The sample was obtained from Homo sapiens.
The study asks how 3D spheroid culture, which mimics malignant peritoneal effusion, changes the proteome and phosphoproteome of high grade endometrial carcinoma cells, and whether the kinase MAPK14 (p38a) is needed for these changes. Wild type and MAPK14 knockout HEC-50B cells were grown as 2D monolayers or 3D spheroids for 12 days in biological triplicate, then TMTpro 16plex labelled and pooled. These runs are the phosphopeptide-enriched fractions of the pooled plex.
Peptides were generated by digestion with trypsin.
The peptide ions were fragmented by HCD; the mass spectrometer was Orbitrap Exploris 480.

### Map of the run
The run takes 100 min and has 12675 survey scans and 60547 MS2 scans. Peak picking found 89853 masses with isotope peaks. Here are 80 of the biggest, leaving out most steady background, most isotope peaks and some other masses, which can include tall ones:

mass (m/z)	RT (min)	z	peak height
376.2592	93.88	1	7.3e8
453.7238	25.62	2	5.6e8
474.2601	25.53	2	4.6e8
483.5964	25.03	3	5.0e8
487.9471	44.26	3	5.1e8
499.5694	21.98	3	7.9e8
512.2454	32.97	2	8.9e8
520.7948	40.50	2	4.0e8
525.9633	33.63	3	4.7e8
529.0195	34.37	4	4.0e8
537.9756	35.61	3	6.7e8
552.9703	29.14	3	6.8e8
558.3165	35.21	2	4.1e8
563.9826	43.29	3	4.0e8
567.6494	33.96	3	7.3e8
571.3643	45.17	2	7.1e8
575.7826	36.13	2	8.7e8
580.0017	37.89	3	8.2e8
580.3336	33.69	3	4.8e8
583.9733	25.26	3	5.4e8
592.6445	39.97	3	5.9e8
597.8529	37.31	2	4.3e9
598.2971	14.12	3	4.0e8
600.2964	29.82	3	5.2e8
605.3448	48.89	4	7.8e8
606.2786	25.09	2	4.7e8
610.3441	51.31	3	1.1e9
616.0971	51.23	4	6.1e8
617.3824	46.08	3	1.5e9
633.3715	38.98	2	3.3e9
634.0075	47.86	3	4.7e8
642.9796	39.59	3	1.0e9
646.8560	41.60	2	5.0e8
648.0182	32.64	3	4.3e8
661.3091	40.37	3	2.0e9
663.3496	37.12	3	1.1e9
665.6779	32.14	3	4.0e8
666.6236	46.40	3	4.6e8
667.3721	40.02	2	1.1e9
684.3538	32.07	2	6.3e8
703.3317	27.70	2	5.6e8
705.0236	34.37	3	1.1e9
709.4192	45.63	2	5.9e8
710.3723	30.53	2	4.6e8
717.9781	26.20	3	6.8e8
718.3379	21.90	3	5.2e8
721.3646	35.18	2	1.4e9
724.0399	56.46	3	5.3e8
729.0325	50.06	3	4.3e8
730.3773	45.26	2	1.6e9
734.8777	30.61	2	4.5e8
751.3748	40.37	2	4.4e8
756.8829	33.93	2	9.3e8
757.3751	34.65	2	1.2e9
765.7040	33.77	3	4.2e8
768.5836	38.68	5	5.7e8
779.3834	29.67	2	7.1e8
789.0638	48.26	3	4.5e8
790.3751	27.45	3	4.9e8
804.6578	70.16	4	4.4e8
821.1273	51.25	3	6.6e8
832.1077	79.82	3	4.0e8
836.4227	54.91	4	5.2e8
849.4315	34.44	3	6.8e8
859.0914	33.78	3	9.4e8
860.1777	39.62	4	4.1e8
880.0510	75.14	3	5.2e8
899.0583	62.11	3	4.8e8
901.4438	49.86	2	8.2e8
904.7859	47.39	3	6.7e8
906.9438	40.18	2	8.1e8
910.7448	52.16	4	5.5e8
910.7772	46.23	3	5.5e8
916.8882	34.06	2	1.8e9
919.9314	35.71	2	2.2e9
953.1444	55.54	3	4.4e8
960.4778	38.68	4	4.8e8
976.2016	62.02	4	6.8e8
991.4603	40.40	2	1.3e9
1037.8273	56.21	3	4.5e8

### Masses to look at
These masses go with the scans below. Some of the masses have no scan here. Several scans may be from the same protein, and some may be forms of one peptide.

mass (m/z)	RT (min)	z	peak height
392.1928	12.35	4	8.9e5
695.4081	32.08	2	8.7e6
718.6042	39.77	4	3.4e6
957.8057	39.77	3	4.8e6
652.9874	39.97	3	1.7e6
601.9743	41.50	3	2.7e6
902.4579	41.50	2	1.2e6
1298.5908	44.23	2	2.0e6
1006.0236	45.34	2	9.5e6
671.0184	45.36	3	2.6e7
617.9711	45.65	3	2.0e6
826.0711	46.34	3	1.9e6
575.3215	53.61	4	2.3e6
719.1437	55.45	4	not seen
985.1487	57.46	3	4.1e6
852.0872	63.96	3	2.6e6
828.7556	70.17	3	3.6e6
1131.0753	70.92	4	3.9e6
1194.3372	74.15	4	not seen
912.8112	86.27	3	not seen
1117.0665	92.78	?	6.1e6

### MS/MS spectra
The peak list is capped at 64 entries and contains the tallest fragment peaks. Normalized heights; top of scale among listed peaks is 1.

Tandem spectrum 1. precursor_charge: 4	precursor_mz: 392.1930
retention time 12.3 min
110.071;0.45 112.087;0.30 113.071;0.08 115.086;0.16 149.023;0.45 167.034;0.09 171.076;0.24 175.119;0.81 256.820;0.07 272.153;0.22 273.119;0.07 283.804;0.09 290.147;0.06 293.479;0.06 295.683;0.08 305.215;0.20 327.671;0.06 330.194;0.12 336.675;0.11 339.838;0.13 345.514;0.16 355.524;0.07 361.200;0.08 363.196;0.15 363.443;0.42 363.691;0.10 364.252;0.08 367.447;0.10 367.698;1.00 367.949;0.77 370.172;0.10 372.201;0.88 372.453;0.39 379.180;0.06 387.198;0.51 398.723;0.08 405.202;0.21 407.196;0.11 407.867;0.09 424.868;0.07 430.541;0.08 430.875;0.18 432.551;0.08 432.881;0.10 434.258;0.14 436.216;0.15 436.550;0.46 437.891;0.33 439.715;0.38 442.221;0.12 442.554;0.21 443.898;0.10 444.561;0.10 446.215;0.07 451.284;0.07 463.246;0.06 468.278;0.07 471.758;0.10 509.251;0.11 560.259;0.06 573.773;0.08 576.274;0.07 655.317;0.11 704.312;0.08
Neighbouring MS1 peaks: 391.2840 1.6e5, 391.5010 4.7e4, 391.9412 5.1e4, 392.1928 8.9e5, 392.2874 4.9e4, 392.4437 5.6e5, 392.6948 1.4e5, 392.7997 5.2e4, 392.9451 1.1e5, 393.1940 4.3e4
Possible identities:
1. [TMTpro]-ERS[Phospho]HERPDR: 99%
From: PHD and RING finger domain-containing protein 1 (PHRF1, Q9P1Y6)
Fragment annotation: 175.119 (y1), 290.147 (y2), 387.198 (y3), 272.153 (y4²⁺), 336.675 (y5²⁺), 405.202 (y6²⁺), 434.258 (b1), 295.683 (b2²⁺), 379.180 (b3²⁺), 273.119 (y2-NH3), 370.172 (y3-NH3), 655.317 (y5-NH3), 327.671 (y5-H2O²⁺), 439.715 (y7-H3PO4²⁺), 330.194 (b3-H3PO4²⁺), 398.723 (b4-H3PO4²⁺), 463.246 (b5-H3PO4²⁺), 367.698 (p-H3PO4⁴⁺), 110.071 (H immonium), 112.087 (R-NH3 immonium), 305.215 (intact tag), 367.949 (p-H3PO4⁴⁺ isotope)

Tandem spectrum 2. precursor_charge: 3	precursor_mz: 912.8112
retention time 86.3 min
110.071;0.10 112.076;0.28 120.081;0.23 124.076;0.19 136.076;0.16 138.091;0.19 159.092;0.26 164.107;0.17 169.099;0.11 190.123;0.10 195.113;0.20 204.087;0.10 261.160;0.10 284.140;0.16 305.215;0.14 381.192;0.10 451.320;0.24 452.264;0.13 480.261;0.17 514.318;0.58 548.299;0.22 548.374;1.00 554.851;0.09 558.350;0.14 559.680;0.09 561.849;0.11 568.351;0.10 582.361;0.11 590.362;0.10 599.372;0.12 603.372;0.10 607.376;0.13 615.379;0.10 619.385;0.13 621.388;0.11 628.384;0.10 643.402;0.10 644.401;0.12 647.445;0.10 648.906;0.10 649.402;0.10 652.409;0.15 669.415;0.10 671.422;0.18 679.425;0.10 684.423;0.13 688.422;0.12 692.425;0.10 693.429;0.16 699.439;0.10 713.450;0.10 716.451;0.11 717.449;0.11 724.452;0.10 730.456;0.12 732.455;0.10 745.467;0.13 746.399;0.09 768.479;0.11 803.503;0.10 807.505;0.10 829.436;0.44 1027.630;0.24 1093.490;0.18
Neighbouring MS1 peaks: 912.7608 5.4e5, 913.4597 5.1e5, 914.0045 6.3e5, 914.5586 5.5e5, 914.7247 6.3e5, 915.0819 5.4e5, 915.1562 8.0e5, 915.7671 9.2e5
Possible identities:
1. [TMTpro]-NEPTT[Phospho]PSWLADIPPWVPK[TMTpro]: 85%
2. another sequence or form: 15%
From: Microtubule-associated protein 1A (MAP1A, P78559)
Fragment annotation: 451.320 (y1), 548.374 (y2), 647.445 (y3), 1027.630 (y6), 514.318 (y6²⁺), 628.384 (y8²⁺), 548.299 (b2), 746.399 (b4), 829.436 (b5-H3PO4), 1093.490 (b7-H2O), 381.192 (internal-PPW), 480.261 (internal-PPWV), 159.092 (W immonium), 305.215 (intact tag)

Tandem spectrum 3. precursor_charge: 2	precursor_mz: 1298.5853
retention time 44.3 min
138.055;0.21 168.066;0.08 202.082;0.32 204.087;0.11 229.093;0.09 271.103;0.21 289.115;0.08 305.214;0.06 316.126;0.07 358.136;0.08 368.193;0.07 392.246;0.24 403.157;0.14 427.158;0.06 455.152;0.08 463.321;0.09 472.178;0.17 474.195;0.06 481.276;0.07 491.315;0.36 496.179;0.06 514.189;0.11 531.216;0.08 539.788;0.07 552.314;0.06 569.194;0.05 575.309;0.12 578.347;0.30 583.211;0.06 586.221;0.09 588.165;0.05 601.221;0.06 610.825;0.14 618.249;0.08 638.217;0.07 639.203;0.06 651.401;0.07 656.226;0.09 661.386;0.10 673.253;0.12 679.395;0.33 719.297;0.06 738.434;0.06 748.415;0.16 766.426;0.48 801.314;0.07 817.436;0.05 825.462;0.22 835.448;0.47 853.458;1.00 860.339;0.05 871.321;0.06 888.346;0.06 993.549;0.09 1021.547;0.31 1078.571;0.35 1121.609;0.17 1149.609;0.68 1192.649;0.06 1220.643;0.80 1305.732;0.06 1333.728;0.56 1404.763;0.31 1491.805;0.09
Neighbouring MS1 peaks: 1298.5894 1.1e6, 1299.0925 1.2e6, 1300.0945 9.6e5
Possible identities:
1. [TMTpro]-SVSTSSPAGAAIASTSGASNNSSS[Phospho]N: 85%
2. [TMTpro]-SVSTSSPAGAAIASTSGASNNSS[Phospho]SN: 10%
The site of the modification is ambiguous.
From: Serine/threonine-protein kinase tousled-like 2 (TLK2, Q86UE8)
Fragment annotation under the best match: 588.165 (y5), 392.246 (b1), 491.315 (b2), 578.347 (b3), 679.395 (b4), 766.426 (b5), 853.458 (b6), 1021.547 (b8), 1078.571 (b9), 1149.609 (b10), 1220.643 (b11), 1333.728 (b12), 1404.763 (b13), 1491.805 (b14), 202.082 (y2-H3PO4), 289.115 (y3-H3PO4), 661.386 (b4-H2O), 748.415 (b5-H2O), 835.448 (b6-H2O), 463.321 (a2), 651.401 (a4), 738.434 (a5), 825.462 (a6), 993.549 (a8), 1121.609 (a10), 1192.649 (a11), 1305.732 (a12), 229.093 (internal-NN), 316.126 (internal-SNN), 368.193 (internal-PAGAA), 403.157 (internal-SNNS), 481.276 (internal-PAGAAI), 305.214 (intact tag)

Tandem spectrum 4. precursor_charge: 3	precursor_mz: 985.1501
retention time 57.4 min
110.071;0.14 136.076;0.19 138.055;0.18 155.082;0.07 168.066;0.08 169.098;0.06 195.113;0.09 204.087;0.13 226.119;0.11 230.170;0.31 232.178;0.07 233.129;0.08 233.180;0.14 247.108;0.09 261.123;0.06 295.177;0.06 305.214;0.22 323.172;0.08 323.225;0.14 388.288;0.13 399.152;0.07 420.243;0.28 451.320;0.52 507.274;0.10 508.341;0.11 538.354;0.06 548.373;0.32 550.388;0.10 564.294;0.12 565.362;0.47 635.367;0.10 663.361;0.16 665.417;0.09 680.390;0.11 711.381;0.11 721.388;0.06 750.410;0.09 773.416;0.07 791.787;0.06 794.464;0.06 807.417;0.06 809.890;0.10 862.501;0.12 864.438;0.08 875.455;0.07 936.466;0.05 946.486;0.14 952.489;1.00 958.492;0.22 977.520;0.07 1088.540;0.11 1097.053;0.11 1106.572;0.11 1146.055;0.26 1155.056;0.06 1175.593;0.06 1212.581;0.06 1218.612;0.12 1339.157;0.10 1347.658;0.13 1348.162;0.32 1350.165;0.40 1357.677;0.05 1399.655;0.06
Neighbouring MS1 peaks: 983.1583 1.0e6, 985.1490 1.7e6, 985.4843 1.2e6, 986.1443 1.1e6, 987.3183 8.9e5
Possible identities:
1. [TMTpro]-DSGVGSGLEAQESWERLS[Phospho]DGGK[TMTpro] via the M+1 peak: 85%
2. [TMTpro]-DSGVGSGLEAQES[Phospho]WERLSDGGK[TMTpro] via the M+1 peak: 15%
The site of the modification is ambiguous.
From: Sterol regulatory element-binding protein cleavage-activating protein (SCAP, Q12770)
Fragment annotation under the best match: 451.320 (y1), 508.341 (y2), 565.362 (y3), 680.390 (y4), 420.243 (b1), 507.274 (b2), 564.294 (b3), 663.361 (b4), 807.417 (b6), 864.438 (b7), 977.520 (b8), 1106.572 (b9), 862.501 (y6-H3PO4), 635.367 (a4), 305.214 (intact tag)

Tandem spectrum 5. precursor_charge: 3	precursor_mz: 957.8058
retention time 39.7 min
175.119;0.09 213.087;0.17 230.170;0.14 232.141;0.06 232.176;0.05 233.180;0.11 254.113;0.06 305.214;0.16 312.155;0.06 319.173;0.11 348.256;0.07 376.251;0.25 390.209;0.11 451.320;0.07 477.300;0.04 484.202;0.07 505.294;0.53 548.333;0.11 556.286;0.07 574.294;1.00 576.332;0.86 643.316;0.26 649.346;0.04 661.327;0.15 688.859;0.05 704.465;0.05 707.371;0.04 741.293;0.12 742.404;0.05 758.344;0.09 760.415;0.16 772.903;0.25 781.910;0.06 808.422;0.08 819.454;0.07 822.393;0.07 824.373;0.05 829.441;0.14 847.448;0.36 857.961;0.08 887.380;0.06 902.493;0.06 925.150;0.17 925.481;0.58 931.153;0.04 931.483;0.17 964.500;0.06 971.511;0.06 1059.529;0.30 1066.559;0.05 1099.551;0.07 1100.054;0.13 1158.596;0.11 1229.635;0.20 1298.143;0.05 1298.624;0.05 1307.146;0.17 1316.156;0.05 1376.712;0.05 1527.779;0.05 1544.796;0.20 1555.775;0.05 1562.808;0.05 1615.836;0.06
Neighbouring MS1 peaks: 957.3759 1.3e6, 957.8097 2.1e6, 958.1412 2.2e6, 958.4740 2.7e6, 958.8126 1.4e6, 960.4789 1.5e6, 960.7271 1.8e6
Possible identities:
1. [TMTpro]-AEAPSSPDVAPAGK[TMTpro]EDS[Phospho]PSASGR: 98%
From: PHD and RING finger domain-containing protein 1 (PHRF1, Q9P1Y6)
Fragment annotation: 175.119 (y1), 232.141 (y2), 319.173 (y3), 390.209 (y4), 574.294 (y6), 741.293 (y7), 376.251 (b1), 505.294 (b2), 576.332 (b3), 760.415 (b5), 847.448 (b6), 1059.529 (b8), 1158.596 (b9), 1229.635 (b10), 556.286 (y6-H2O), 643.316 (y7-H3PO4), 758.344 (y8-H3PO4), 887.380 (y9-H3PO4), 1376.712 (y11-H3PO4), 688.859 (y11-H3PO4²⁺), 1544.796 (y13-H3PO4), 772.903 (y13-H3PO4²⁺), 1615.836 (y14-H3PO4), 808.422 (y14-H3PO4²⁺), 857.961 (y15-H3PO4²⁺), 1099.551 (y20-H3PO4²⁺), 742.404 (b5-H2O), 829.441 (b6-H2O), 348.256 (a1), 477.300 (a2), 548.333 (a3), 819.454 (a6), 925.150 (p-H3PO4³⁺), 213.087 (internal-PD), 312.155 (internal-PDV), 484.202 (internal-PSSPD), 902.493 (internal-PAGK[TMTpro]ED), 305.214 (intact tag), 1100.054 (y20-H3PO4²⁺ isotope)

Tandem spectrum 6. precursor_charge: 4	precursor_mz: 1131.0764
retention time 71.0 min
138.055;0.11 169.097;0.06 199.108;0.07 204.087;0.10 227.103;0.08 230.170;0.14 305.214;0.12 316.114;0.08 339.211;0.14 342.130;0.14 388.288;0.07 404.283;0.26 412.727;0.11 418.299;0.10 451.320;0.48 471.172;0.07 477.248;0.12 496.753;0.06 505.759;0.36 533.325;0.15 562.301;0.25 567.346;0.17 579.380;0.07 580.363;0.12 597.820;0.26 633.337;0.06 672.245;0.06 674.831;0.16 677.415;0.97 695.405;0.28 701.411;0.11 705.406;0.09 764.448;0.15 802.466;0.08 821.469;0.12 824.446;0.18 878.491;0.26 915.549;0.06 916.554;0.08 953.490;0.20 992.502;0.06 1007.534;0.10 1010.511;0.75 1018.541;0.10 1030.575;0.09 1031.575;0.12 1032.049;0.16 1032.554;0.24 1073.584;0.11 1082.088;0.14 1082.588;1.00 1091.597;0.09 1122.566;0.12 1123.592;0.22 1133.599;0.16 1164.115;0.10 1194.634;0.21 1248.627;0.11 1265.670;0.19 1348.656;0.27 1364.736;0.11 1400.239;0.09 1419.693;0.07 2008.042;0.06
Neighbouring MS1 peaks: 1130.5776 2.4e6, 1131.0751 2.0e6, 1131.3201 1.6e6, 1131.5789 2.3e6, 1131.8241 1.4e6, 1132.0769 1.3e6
Possible identities:
1. [TMTpro]-VYQEEGLAAVC[Carbamidomethyl]TPALRPPS[Phospho]PGPVLSQAPEDEGGSPEK[TMTpro]: 70%
2. [TMTpro]-VYQEEGLAAVC[Carbamidomethyl]TPALRPPSPGPVLS[Phospho]QAPEDEGGSPEK[TMTpro]: 15%
3. another sequence or form: 15%
The site of the modification is ambiguous.
From: Sterol regulatory element-binding protein cleavage-activating protein (SCAP, Q12770)
Fragment annotation under the best match: 451.320 (y1), 580.363 (y2), 677.415 (y3), 339.211 (y3²⁺), 764.448 (y4), 821.469 (y5), 878.491 (y6), 1007.534 (y7), 1122.566 (y8), 1348.656 (y10), 674.831 (y10²⁺), 1419.693 (y11), 404.283 (b1), 567.346 (b2), 695.405 (b3), 824.446 (b4), 953.490 (b5), 1010.511 (b6), 1123.592 (b7), 1194.634 (b8), 1265.670 (b9), 1364.736 (b10), 1032.049 (b16²⁺), 992.502 (b6-H2O), 169.097 (internal-PA), 199.108 (internal-TP), 227.103 (internal-PE), 316.114 (internal-EEG), 342.130 (internal-PED), 471.172 (internal-PEDE), 305.214 (intact tag), 1032.554 (b16²⁺ isotope)

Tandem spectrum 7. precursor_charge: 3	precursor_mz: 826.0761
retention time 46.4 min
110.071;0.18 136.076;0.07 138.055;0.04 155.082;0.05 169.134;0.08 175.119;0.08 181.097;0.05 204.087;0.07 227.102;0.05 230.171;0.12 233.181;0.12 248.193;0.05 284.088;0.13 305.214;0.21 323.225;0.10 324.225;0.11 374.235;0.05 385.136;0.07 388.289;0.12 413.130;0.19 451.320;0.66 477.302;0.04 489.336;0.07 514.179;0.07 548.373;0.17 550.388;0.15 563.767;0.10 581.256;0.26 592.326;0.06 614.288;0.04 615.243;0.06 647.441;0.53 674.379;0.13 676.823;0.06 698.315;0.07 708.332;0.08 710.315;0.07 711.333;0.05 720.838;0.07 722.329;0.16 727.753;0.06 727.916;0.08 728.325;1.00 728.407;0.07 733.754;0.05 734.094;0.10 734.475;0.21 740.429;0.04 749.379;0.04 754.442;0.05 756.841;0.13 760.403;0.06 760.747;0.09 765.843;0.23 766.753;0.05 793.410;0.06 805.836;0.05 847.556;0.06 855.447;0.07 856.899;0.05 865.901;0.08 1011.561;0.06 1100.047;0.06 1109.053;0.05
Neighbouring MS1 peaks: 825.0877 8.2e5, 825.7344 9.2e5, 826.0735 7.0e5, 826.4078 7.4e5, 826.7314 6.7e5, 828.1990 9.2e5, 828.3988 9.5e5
Possible identities:
1. [TMTpro]-RDYTGC[Carbamidomethyl]S[Phospho]TSESLSPVK[TMTpro] via the M+1 peak: 75%
2. [TMTpro]-RDYT[Phospho]GC[Carbamidomethyl]STSESLSPVK[TMTpro] via the M+1 peak: 15%
The site of the modification is ambiguous.
From: Myelin protein zero-like protein 1 (MPZL1, O95297)
Fragment annotation under the best match: 451.320 (y1), 550.388 (y2), 647.441 (y3), 324.225 (y3²⁺), 734.475 (y4), 847.556 (y5), 563.767 (b7-H3PO4²⁺), 614.288 (b8-H3PO4²⁺), 722.329 (b10-H3PO4²⁺), 765.843 (b11-H3PO4²⁺), 865.901 (b13-H3PO4²⁺), 136.076 (Y immonium), 305.214 (intact tag)

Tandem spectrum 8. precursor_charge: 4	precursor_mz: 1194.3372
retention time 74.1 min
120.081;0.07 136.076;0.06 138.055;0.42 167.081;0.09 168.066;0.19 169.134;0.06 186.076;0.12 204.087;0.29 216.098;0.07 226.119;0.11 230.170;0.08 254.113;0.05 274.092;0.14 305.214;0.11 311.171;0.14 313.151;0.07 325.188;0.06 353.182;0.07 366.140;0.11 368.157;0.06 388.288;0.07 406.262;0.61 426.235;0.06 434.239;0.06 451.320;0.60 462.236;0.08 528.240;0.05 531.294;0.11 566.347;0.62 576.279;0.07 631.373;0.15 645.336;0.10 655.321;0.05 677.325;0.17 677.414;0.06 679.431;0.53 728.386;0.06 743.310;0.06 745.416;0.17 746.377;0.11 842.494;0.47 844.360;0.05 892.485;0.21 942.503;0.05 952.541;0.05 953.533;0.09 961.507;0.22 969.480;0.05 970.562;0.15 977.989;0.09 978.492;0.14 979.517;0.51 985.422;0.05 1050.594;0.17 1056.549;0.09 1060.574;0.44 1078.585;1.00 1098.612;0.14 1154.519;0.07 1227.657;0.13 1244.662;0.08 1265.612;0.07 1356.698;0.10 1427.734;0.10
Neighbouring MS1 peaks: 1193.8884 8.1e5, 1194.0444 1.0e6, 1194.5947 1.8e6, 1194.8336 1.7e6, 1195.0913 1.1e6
Possible identities:
1. [TMTpro]-TPQNFSVPS[Phospho]PGPLNTPVNPSSVMSPAGSSQAEEQQYLDK[TMTpro]: 50%
2. [TMTpro]-TPQNFSVPSPGPLNT[Phospho]PVNPSSVMSPAGSSQAEEQQYLDK[TMTpro]: 15%
3. [TMTpro]-TPQNFSVPSPGPLNTPVNPSSVMS[Phospho]PAGSSQAEEQQYLDK[TMTpro]: 15%
4. another sequence or form: 20%
The site of the modification is ambiguous.
From: Mediator of RNA polymerase II transcription subunit 15 (MED15, Q96RN5), if the peptide is right
Fragment annotation under the best match: 451.320 (y1), 566.347 (y2), 679.431 (y3), 842.494 (y4), 970.562 (y5), 1098.612 (y6), 1227.657 (y7), 1356.698 (y8), 1427.734 (y9), 977.989 (y15²⁺), 406.262 (b1), 631.373 (b3), 745.416 (b4), 892.485 (b5), 979.517 (b6), 1078.585 (b7), 952.541 (y5-H2O), 953.533 (y5-NH3), 969.480 (y15-NH3²⁺), 728.386 (b4-NH3), 961.507 (b6-H2O), 1060.574 (b7-H2O), 1244.662 (b9-H3PO4), 1050.594 (a7), 216.098 (internal-NT), 226.119 (internal-PQ), 311.171 (internal-PVN), 313.151 (internal-NTP), 325.188 (internal-PLN), 426.235 (internal-PLNT), 528.240 (internal-PAGSSQ), 120.081 (F immonium), 136.076 (Y immonium), 305.214 (intact tag), 978.492 (y15²⁺ isotope)

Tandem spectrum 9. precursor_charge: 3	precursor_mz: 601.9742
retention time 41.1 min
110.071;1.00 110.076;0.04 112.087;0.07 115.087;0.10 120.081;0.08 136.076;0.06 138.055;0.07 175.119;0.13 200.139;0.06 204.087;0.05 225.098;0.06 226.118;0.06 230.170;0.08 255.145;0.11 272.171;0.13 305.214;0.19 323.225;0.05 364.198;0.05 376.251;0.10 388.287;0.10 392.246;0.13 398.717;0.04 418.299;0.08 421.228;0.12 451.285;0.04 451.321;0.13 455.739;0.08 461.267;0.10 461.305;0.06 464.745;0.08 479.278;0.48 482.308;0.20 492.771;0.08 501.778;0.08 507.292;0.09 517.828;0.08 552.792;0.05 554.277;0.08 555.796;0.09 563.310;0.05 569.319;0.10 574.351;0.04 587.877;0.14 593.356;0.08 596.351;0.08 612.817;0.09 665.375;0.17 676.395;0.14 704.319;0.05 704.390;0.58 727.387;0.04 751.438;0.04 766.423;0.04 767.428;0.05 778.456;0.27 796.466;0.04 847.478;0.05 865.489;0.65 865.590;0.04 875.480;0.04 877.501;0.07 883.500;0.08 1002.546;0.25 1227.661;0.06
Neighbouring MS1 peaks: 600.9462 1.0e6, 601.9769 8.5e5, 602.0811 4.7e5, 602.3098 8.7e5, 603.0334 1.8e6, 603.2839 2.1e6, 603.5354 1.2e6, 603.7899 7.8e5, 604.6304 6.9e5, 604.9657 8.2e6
Possible identities:
1. [TMTpro]-SSPQHSLS[Phospho]NPLPR: 95%
From: Serine/threonine-protein kinase tousled-like 2 (TLK2, Q86UE8)
Fragment annotation: 175.119 (y1), 272.171 (y2), 482.308 (y4), 596.351 (y5), 392.246 (b1), 479.278 (b2), 704.390 (b4), 421.228 (b5²⁺), 464.745 (b6²⁺), 255.145 (y2-NH3), 665.375 (y6-H3PO4), 778.456 (y7-H3PO4), 865.489 (y8-H3PO4), 1002.546 (y9-H3PO4), 501.778 (y9-H3PO4²⁺), 1227.661 (y11-H3PO4), 461.267 (b2-H2O), 455.739 (b6-H2O²⁺), 555.796 (b8-H3PO4²⁺), 612.817 (b9-H3PO4²⁺), 451.285 (a2), 676.395 (a4), 569.319 (p-H3PO4³⁺), 225.098 (internal-HS), 226.118 (internal-PQ), 110.071 (H immonium), 112.087 (R-NH3 immonium), 305.214 (intact tag)

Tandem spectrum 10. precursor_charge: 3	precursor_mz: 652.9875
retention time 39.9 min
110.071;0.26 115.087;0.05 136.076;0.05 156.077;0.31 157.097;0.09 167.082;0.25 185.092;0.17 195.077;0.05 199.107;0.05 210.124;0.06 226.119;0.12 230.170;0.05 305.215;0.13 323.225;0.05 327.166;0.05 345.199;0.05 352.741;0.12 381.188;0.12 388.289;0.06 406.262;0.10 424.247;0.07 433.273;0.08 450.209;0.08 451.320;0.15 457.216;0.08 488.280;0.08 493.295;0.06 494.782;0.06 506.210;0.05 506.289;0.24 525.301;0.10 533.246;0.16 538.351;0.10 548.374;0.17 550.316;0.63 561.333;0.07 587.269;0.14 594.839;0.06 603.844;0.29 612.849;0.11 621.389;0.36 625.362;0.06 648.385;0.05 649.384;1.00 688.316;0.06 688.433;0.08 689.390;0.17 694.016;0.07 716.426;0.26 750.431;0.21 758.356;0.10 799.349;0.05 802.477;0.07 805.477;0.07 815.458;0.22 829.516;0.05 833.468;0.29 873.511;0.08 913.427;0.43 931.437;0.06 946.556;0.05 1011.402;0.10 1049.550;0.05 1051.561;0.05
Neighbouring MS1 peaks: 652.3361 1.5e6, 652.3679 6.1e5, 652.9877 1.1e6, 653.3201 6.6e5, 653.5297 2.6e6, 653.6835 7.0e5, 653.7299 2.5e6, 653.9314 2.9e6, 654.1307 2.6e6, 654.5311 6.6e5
Possible identities: none found

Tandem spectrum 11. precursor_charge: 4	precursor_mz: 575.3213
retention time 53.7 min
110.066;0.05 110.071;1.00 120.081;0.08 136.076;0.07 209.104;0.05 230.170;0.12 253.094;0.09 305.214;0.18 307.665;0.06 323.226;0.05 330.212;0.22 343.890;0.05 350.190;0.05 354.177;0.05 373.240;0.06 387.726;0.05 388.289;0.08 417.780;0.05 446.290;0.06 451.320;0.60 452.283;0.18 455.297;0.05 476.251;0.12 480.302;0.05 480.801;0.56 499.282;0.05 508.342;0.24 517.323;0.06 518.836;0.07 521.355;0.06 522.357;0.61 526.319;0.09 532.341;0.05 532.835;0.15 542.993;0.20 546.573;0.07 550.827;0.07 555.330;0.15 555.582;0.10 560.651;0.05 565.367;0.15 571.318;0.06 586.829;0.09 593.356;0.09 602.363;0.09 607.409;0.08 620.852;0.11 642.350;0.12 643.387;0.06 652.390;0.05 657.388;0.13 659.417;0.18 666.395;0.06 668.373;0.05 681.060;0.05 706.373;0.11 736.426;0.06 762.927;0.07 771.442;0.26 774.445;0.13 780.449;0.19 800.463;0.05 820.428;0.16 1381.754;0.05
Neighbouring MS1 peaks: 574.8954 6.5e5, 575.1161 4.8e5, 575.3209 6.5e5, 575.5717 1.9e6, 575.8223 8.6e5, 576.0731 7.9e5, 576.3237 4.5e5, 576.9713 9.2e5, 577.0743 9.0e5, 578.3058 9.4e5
Possible identities:
1. [TMTpro]-FIIRGS[Phospho]PQQIDHAK[TMTpro]: 99%
From: Far upstream element-binding protein 2 (KHSRP, Q92945)
Fragment annotation: 451.320 (y1), 522.357 (y2), 659.417 (y3), 330.212 (y3²⁺), 774.445 (y4), 387.726 (y4²⁺), 620.852 (y8²⁺), 452.283 (b1), 565.367 (b2), 417.780 (b4²⁺), 446.290 (b5²⁺), 642.350 (b8²⁺), 706.373 (b9²⁺), 820.428 (b11²⁺), 480.801 (b6-H3PO4²⁺), 593.356 (b8-H3PO4²⁺), 657.388 (b9-H3PO4²⁺), 771.442 (b11-H3PO4²⁺), 550.827 (p-H3PO4⁴⁺), 209.104 (internal-HA), 253.094 (internal-DH), 354.177 (internal-PQQ), 110.071 (H immonium), 120.081 (F immonium), 305.214 (intact tag)

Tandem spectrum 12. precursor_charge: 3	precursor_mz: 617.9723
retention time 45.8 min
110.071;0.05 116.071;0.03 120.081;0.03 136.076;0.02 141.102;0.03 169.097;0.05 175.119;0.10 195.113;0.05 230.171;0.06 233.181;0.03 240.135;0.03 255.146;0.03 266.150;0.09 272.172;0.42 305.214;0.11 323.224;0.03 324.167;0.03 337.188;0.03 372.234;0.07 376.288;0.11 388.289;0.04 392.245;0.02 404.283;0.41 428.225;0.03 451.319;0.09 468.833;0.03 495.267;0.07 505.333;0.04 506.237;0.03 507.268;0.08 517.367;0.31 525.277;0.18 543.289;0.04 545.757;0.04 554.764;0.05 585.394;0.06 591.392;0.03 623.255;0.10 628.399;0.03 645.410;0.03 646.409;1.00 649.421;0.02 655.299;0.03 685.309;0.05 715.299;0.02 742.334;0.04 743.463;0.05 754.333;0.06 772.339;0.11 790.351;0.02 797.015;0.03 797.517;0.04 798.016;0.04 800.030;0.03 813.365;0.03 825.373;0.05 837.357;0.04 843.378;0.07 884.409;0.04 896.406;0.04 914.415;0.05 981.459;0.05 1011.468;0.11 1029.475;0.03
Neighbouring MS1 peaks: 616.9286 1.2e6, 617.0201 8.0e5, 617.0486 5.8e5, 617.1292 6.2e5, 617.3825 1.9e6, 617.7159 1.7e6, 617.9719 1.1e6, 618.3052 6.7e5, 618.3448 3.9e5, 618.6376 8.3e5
Possible identities:
1. [TMTpro]-VIEPPAASC[Carbamidomethyl]PSS[Phospho]PR: 95%
From: Ral guanine nucleotide dissociation stimulator-like 3 (RGL3, Q3MIN7)
Fragment annotation: 175.119 (y1), 272.172 (y2), 623.255 (y5), 404.283 (b1), 517.367 (b2), 646.409 (b3), 743.463 (b4), 255.146 (y2-NH3), 428.225 (y4-H3PO4), 525.277 (y5-H3PO4), 685.309 (y6-H3PO4), 772.339 (y7-H3PO4), 843.378 (y8-H3PO4), 914.415 (y9-H3PO4), 1011.468 (y10-H3PO4), 506.237 (y10-H3PO4²⁺), 554.764 (y11-H3PO4²⁺), 628.399 (b3-H2O), 376.288 (a1), 141.102 (internal-PA-CO), 169.097 (internal-PA), 195.113 (internal-PP), 240.135 (internal-PAA), 266.150 (internal-PPA), 337.188 (internal-PPAA), 305.214 (intact tag)

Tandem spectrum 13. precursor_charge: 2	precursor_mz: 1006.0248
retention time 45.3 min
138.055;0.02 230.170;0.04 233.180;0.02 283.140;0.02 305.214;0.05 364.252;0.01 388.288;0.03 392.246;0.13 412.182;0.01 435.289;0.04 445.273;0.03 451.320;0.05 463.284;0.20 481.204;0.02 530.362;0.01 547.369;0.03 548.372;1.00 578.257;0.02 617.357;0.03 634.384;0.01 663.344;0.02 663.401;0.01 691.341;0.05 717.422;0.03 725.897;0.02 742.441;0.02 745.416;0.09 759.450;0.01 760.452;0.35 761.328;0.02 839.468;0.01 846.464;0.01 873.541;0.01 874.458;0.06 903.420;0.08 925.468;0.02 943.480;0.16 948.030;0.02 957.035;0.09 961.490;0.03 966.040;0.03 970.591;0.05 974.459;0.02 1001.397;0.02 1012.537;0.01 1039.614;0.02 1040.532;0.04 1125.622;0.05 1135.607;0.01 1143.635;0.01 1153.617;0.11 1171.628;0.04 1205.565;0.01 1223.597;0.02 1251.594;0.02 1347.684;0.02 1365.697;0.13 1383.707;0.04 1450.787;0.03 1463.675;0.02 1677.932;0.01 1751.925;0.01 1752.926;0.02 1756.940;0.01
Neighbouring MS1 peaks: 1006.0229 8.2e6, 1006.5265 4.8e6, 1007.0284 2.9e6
Possible identities:
1. [TMTpro]-SAPGQES[Phospho]PIPDPK[TMTpro]: 99%
From: Microtubule-associated protein 1A (MAP1A, P78559)
Fragment annotation: 451.320 (y1), 548.372 (y2), 663.401 (y3), 760.452 (y4), 873.541 (y5), 970.591 (y6), 392.246 (b1), 463.284 (b2), 617.357 (b4), 745.416 (b5), 874.458 (b6), 1251.594 (b9), 1463.675 (b11), 530.362 (y2-H2O), 742.441 (y4-H2O), 1039.614 (y7-H3PO4), 1450.787 (y11-H3PO4), 725.897 (y11-H3PO4²⁺), 445.273 (b2-H2O), 943.480 (b7-H3PO4), 1040.532 (b8-H3PO4), 1153.617 (b9-H3PO4), 1365.697 (b11-H3PO4), 364.252 (a1), 435.289 (a2), 717.422 (a5), 846.464 (a6), 1223.597 (a9), 957.035 (p-H3PO4²⁺), 283.140 (internal-PGQ), 412.182 (internal-PGQE), 305.214 (intact tag)

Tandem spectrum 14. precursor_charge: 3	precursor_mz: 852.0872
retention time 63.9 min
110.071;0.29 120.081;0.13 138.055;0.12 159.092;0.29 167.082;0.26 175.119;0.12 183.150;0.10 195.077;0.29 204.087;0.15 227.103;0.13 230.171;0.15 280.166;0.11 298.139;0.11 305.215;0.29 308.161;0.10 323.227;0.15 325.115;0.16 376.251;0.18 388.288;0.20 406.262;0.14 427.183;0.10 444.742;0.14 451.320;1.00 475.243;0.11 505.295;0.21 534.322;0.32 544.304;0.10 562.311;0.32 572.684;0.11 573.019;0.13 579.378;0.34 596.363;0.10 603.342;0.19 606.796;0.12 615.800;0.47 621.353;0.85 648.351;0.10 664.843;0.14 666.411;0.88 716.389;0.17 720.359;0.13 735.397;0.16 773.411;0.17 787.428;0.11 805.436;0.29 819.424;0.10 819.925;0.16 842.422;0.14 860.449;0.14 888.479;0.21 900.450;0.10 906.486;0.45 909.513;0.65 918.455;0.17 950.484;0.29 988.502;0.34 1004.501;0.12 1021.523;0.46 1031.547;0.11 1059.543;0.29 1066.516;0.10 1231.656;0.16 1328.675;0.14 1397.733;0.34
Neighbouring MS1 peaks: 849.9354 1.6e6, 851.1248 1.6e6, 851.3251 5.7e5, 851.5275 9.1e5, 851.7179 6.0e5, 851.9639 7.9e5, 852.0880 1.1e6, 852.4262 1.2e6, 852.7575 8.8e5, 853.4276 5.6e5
Possible identities:
1. [TMTpro]-AEGPGGSQAPS[Phospho]PIANTFLHYR: 99%
From: Ral guanine nucleotide dissociation stimulator-like 3 (RGL3, Q3MIN7)
Fragment annotation: 175.119 (y1), 475.243 (y3), 735.397 (y5), 950.484 (y7), 1021.523 (y8), 1231.656 (y10), 376.251 (b1), 505.295 (b2), 562.311 (b3), 716.389 (b5), 773.411 (b6), 860.449 (b7), 988.502 (b8), 1059.543 (b9), 1004.501 (y8-NH3), 1397.733 (y12-H3PO4), 544.304 (b3-H2O), 534.322 (a3), 1031.547 (a9), 819.424 (p-H3PO4³⁺), 110.071 (H immonium), 120.081 (F immonium), 305.215 (intact tag)

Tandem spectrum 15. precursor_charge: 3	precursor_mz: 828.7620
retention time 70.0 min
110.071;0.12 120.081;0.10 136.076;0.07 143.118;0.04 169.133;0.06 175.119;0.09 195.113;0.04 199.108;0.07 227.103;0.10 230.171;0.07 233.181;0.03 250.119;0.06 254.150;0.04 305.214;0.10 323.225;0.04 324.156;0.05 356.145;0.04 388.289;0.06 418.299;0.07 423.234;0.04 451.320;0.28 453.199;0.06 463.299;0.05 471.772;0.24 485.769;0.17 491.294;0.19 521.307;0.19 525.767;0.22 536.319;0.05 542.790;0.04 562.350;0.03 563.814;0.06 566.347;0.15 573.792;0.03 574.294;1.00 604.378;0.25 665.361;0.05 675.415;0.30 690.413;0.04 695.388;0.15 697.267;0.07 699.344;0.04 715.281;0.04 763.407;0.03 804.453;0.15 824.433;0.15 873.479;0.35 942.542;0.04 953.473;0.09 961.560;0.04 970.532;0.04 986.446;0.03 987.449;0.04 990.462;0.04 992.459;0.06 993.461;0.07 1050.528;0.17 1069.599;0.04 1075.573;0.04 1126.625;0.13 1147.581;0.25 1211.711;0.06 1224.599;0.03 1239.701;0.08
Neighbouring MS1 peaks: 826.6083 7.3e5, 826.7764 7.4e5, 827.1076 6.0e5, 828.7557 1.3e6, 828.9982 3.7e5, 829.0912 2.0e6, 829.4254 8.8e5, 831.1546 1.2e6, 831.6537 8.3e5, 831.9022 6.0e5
Possible identities:
1. [TMTpro]-WLAES[Phospho]PVGLPPEEEDK[TMTpro]: 90%
From: Microtubule-associated protein 1A (MAP1A, P78559)
Fragment annotation: 451.320 (y1), 566.347 (y2), 695.388 (y3), 824.433 (y4), 953.473 (y5), 1050.528 (y6), 525.767 (y6²⁺), 1147.581 (y7), 574.294 (y7²⁺), 491.294 (b1), 604.378 (b2), 675.415 (b3), 804.453 (b4), 1224.599 (b8), 873.479 (b5-H3PO4), 970.532 (b6-H3PO4), 1069.599 (b7-H3PO4), 1126.625 (b8-H3PO4), 1239.701 (b9-H3PO4), 463.299 (a1), 195.113 (internal-PP), 199.108 (internal-PE-CO), 227.103 (internal-PE), 254.150 (internal-PVG), 324.156 (internal-PPE), 356.145 (internal-PEE), 453.199 (internal-PPEE), 697.267 (internal-PPEEED), 305.214 (intact tag)

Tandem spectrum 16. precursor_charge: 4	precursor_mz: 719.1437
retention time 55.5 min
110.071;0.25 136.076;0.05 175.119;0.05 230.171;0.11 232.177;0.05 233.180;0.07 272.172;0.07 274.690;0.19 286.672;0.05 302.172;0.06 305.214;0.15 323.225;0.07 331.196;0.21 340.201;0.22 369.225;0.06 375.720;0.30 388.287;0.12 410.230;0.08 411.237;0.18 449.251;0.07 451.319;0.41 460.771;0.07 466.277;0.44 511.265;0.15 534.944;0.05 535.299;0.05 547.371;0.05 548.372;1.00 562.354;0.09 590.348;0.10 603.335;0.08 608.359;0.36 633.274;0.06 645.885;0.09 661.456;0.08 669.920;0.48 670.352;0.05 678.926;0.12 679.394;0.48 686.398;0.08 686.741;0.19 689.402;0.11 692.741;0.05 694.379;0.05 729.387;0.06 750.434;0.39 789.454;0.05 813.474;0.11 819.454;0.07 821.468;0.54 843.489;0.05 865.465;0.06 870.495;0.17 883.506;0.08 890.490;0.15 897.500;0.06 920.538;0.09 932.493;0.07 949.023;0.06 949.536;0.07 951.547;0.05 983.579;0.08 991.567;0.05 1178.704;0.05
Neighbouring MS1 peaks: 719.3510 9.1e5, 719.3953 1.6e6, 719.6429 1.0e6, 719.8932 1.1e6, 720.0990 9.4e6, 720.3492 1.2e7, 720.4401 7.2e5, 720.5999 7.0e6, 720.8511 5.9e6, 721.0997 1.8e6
Possible identities:
1. [TMTpro]-K[TMTpro]LAS[Phospho]QGDSISSQLGPIHPPPR: 90%
2. [TMTpro]-K[TMTpro]LASQGDS[Phospho]ISSQLGPIHPPPR: 5%
The site of the modification is ambiguous.
From: Far upstream element-binding protein 2 (KHSRP, Q92945)
Fragment annotation under the best match: 175.119 (y1), 272.172 (y2), 369.225 (y3), 466.277 (y4), 603.335 (y5), 302.172 (y5²⁺), 813.474 (y7), 870.495 (y8), 983.579 (y9), 449.251 (y4-NH3), 645.885 (b7-H3PO4²⁺), 689.402 (b8-H3PO4²⁺), 729.387 (b8-H2O²⁺), 789.454 (b10-H3PO4²⁺), 110.071 (H immonium), 305.214 (intact tag)

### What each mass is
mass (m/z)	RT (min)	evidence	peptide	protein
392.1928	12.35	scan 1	[TMTpro]-ERS[Phospho]HERPDR	PHRF1
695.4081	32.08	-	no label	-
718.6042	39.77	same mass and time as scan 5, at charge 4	[TMTpro]-AEAPSSPDVAPAGK[TMTpro]EDS[Phospho]PSASGR	PHRF1
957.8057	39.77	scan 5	[TMTpro]-AEAPSSPDVAPAGK[TMTpro]EDS[Phospho]PSASGR	PHRF1
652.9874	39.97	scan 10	no label	-
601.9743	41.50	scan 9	[TMTpro]-SSPQHSLS[Phospho]NPLPR	TLK2
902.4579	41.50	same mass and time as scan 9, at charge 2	[TMTpro]-SSPQHSLS[Phospho]NPLPR	TLK2
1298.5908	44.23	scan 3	[TMTpro]-SVSTSSPAGAAIASTSGASNNSSS[Phospho]N (site uncertain)	TLK2
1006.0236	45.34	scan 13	[TMTpro]-SAPGQES[Phospho]PIPDPK[TMTpro]	MAP1A
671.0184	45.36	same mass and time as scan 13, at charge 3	[TMTpro]-SAPGQES[Phospho]PIPDPK[TMTpro]	MAP1A
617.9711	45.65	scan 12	[TMTpro]-VIEPPAASC[Carbamidomethyl]PSS[Phospho]PR	RGL3
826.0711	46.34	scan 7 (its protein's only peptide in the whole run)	[TMTpro]-RDYTGC[Carbamidomethyl]S[Phospho]TSESLSPVK[TMTpro] via the M+1 peak (site uncertain)	MPZL1 (rests on one peptide)
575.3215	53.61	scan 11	[TMTpro]-FIIRGS[Phospho]PQQIDHAK[TMTpro]	KHSRP
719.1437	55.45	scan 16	[TMTpro]-K[TMTpro]LAS[Phospho]QGDSISSQLGPIHPPPR (site uncertain)	KHSRP
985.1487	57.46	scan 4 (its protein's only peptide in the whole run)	[TMTpro]-DSGVGSGLEAQESWERLS[Phospho]DGGK[TMTpro] via the M+1 peak (site uncertain)	SCAP (rests on one peptide)
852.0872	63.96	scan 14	[TMTpro]-AEGPGGSQAPS[Phospho]PIANTFLHYR	RGL3
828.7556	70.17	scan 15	[TMTpro]-WLAES[Phospho]PVGLPPEEEDK[TMTpro]	MAP1A
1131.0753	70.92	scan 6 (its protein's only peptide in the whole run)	[TMTpro]-VYQEEGLAAVC[Carbamidomethyl]TPALRPPS[Phospho]PGPVLSQAPEDEGGSPEK[TMTpro] (site uncertain)	SCAP (rests on one peptide)
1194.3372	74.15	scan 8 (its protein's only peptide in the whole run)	[TMTpro]-TPQNFSVPS[Phospho]PGPLNTPVNPSSVMSPAGSSQAEEQQYLDK[TMTpro] (uncertain)	MED15, if the peptide is right (rests on one peptide)
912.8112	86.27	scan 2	[TMTpro]-NEPTT[Phospho]PSWLADIPPWVPK[TMTpro]	MAP1A
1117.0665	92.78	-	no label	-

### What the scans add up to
- Scans 1 and 5: 2 peptides of PHD and RING finger domain-containing protein 1 (PHRF1, Q9P1Y6). These scans cover residues 1140-1148 and 1355-1377 of its 1649 residues.
- Scans 2, 13 and 15: 3 peptides of Microtubule-associated protein 1A (MAP1A, P78559). These scans cover residues 1772-1787, 1812-1824 and 1831-1848 of its 2803 residues.
- Scans 3 and 9: 2 peptides of Serine/threonine-protein kinase tousled-like 2 (TLK2, Q86UE8). These scans cover residues 110-122 and 748-772 of its 772 residues.
- Scans 4 and 6: 2 peptides of Sterol regulatory element-binding protein cleavage-activating protein (SCAP, Q12770). These scans cover residues 821-842 and 919-955 of its 1279 residues.
- Scans 11 and 16: 2 peptides of Far upstream element-binding protein 2 (KHSRP, Q92945). These scans cover residues 122-142 and 475-488 of its 711 residues.
- Scans 12 and 14: 2 peptides of Ral guanine nucleotide dissociation stimulator-like 3 (RGL3, Q3MIN7). These scans cover residues 42-62 and 501-514 of its 710 residues.